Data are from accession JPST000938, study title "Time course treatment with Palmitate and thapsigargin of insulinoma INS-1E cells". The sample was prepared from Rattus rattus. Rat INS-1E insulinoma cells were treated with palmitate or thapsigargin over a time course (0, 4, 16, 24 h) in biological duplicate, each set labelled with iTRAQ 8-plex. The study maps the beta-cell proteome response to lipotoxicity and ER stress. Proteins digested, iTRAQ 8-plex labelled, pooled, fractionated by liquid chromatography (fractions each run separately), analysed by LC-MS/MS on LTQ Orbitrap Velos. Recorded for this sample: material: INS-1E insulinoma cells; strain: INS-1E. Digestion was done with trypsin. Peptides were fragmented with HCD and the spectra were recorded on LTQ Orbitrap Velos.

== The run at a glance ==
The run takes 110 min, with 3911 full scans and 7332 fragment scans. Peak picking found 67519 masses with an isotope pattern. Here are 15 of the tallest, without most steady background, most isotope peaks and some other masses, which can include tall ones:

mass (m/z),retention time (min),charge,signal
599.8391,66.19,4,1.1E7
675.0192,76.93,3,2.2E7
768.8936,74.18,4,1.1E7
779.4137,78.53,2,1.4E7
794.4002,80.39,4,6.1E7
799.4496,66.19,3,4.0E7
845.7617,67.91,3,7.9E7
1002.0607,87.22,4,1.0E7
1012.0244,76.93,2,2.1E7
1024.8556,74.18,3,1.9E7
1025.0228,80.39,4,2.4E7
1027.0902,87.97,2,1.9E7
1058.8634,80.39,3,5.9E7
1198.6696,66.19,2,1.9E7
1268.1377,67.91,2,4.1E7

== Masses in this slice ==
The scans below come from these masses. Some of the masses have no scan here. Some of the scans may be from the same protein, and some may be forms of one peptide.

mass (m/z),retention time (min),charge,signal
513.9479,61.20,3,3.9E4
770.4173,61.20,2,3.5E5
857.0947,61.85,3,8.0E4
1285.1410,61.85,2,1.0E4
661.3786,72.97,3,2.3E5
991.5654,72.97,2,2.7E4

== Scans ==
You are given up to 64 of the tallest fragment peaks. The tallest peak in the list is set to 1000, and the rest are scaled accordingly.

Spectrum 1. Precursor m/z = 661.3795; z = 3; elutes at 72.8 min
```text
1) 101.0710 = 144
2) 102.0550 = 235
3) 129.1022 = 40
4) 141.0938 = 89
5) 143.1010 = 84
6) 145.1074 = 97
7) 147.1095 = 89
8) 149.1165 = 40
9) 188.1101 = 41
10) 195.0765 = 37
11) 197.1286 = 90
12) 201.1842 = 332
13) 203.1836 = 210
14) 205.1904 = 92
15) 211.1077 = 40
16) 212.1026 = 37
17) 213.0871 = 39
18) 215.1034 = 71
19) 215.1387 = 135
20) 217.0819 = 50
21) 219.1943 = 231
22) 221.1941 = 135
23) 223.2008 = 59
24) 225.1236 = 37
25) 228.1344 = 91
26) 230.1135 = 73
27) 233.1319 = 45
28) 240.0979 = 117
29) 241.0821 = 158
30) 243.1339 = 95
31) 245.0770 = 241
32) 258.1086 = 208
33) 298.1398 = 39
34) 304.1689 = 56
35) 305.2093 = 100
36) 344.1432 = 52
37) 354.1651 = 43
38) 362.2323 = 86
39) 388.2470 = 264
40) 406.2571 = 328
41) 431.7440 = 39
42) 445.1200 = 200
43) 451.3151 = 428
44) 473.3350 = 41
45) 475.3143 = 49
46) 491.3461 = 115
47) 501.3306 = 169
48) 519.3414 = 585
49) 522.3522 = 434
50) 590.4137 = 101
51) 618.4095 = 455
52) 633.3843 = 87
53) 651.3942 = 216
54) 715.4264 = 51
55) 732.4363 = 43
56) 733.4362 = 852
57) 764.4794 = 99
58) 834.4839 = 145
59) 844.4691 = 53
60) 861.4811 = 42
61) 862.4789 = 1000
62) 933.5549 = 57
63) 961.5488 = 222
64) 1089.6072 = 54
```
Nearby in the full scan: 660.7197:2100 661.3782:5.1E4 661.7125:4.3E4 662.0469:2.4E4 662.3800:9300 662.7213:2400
ID: (itraq8)-TLVDEVQELEAK(itraq8) [0.99]
Protein: Phospholipid-transporting ATPase (Atp8a1, A6JDA0, Rattus norvegicus)
Fragment assignments: immonium Q 101.0710, immonium E 102.0550, internal VD 215.1034, internal EL-28 215.1387, internal DE-28 217.0819, internal EL-18 225.1236, internal VQ 228.1344, internal QE-28 230.1135, internal QE-18 240.0979, internal EL 243.1339, internal DE 245.0770, internal QE 258.1086, intact tag 305.2093, internal VDE 344.1432, b1 406.2571, y1 451.3151, a2 491.3461, b2-18 501.3306, b2 519.3414, y2 522.3522, a3 590.4137, b3 618.4095, y3-18 633.3843, y3 651.3942, b4-18 715.4264, b4 733.4362, y4 764.4794, a5 834.4839, b5-18 844.4691, b5 862.4789, a6 933.5549, b6 961.5488, b7 1089.6072

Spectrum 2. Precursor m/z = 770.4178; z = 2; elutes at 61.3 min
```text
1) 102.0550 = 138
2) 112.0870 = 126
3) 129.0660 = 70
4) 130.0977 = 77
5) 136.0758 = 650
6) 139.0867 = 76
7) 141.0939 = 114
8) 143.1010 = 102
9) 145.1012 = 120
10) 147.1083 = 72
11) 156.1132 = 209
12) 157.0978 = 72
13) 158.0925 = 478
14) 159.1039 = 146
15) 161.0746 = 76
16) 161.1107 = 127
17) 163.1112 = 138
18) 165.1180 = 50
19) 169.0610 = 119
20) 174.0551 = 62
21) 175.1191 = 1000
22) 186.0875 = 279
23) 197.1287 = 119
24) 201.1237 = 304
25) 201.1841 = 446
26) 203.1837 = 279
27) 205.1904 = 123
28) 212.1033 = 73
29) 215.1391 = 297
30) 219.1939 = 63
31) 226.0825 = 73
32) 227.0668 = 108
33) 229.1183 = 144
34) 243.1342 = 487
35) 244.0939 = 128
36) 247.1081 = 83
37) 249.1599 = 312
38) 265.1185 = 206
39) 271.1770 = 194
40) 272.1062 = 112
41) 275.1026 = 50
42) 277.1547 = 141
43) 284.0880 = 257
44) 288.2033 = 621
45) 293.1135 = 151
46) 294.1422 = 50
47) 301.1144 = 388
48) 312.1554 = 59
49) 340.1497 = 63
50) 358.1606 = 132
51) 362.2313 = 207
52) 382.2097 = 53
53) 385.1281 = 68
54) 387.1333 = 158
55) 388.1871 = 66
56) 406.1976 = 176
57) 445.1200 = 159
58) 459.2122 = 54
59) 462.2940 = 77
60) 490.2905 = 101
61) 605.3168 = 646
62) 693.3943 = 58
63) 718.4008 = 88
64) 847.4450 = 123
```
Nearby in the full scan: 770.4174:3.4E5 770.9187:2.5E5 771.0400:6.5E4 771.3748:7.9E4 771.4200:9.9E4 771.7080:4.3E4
ID: (itraq8)-GQDIEYIEIR [0.99]
Protein: DNA repair protein RAD50 (Rad50, Q9JIL8, Rattus norvegicus)
Fragment assignments: immonium E 102.0550, immonium R-17 112.0870, immonium Y 136.0758, y1-17 158.0925, y1 175.1191, y2-17 271.1770, y2 288.2033, internal DIE-18 340.1497, internal DIE 358.1606, b1 362.2313, internal IEY-18 388.1871, internal IEY 406.1976, a2 462.2940, b2 490.2905, b3 605.3168, y5 693.3943, b4 718.4008, b5 847.4450

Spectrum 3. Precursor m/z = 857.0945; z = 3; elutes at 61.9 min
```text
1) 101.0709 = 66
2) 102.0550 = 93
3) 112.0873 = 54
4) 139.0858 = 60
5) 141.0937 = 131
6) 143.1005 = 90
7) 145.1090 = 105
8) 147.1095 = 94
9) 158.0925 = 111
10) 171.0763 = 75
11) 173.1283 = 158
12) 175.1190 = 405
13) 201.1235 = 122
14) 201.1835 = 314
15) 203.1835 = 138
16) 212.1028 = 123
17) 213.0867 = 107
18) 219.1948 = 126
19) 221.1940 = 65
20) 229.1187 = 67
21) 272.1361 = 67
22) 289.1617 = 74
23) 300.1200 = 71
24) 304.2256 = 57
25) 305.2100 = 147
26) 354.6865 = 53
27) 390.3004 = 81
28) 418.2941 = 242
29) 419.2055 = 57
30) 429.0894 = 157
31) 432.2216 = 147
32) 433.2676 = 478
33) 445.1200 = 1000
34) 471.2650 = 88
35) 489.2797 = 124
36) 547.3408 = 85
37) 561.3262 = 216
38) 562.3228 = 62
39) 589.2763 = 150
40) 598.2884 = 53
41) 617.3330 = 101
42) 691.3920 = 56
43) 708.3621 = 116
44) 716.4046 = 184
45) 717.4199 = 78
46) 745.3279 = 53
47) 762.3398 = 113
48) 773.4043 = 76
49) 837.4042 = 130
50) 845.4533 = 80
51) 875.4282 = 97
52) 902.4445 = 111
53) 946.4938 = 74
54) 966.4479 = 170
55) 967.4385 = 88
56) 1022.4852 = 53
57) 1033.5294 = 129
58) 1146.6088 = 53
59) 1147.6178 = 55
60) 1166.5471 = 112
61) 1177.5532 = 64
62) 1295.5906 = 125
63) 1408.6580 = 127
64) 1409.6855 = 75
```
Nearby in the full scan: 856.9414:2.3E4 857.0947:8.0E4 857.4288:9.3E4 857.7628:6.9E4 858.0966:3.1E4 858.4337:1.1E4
ID: (itraq8)-QQM(ox)EEQTVELSTEVQSLNR [0.99]
Protein: DNA repair protein RAD50 (Rad50, Q9JIL8, Rattus norvegicus)
Fragment assignments: immonium Q 101.0709, immonium E 102.0550, immonium R-17 112.0873, y1-17 158.0925, y1 175.1190, y2-17 272.1361, y2 289.1617, intact tag 305.2100, b1 433.2676, y4-18 471.2650, y4 489.2797, b2 561.3262, b2 iso1 562.3228, y5 617.3330, b3 708.3621, y6 716.4046, y6 iso1 717.4199, b4-64 773.4043, b4 837.4042, y7 845.4533, b5-64 902.4445, y8 946.4938, b5 966.4479, b5 iso1 967.4385, y9 1033.5294, y10 1146.6088, y10 iso1 1147.6178, b7-18 1177.5532

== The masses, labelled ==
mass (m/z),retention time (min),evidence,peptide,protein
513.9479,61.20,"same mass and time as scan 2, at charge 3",(itraq8)-GQDIEYIEIR,Rad50
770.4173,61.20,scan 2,(itraq8)-GQDIEYIEIR,Rad50
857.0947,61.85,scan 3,(itraq8)-QQM(ox)EEQTVELSTEVQSLNR,Rad50
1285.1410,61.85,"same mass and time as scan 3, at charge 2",(itraq8)-QQM(ox)EEQTVELSTEVQSLNR,Rad50
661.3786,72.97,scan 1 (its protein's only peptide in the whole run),(itraq8)-TLVDEVQELEAK(itraq8),Atp8a1 (rests on one peptide)
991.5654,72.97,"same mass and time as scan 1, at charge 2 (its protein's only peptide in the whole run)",(itraq8)-TLVDEVQELEAK(itraq8),Atp8a1 (rests on one peptide)

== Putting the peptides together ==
- Scans 2 and 3: 2 peptides of DNA repair protein RAD50 (Rad50, Q9JIL8, Rattus norvegicus). These scans cover residues 885-903 and 1157-1166 of its 1312 residues.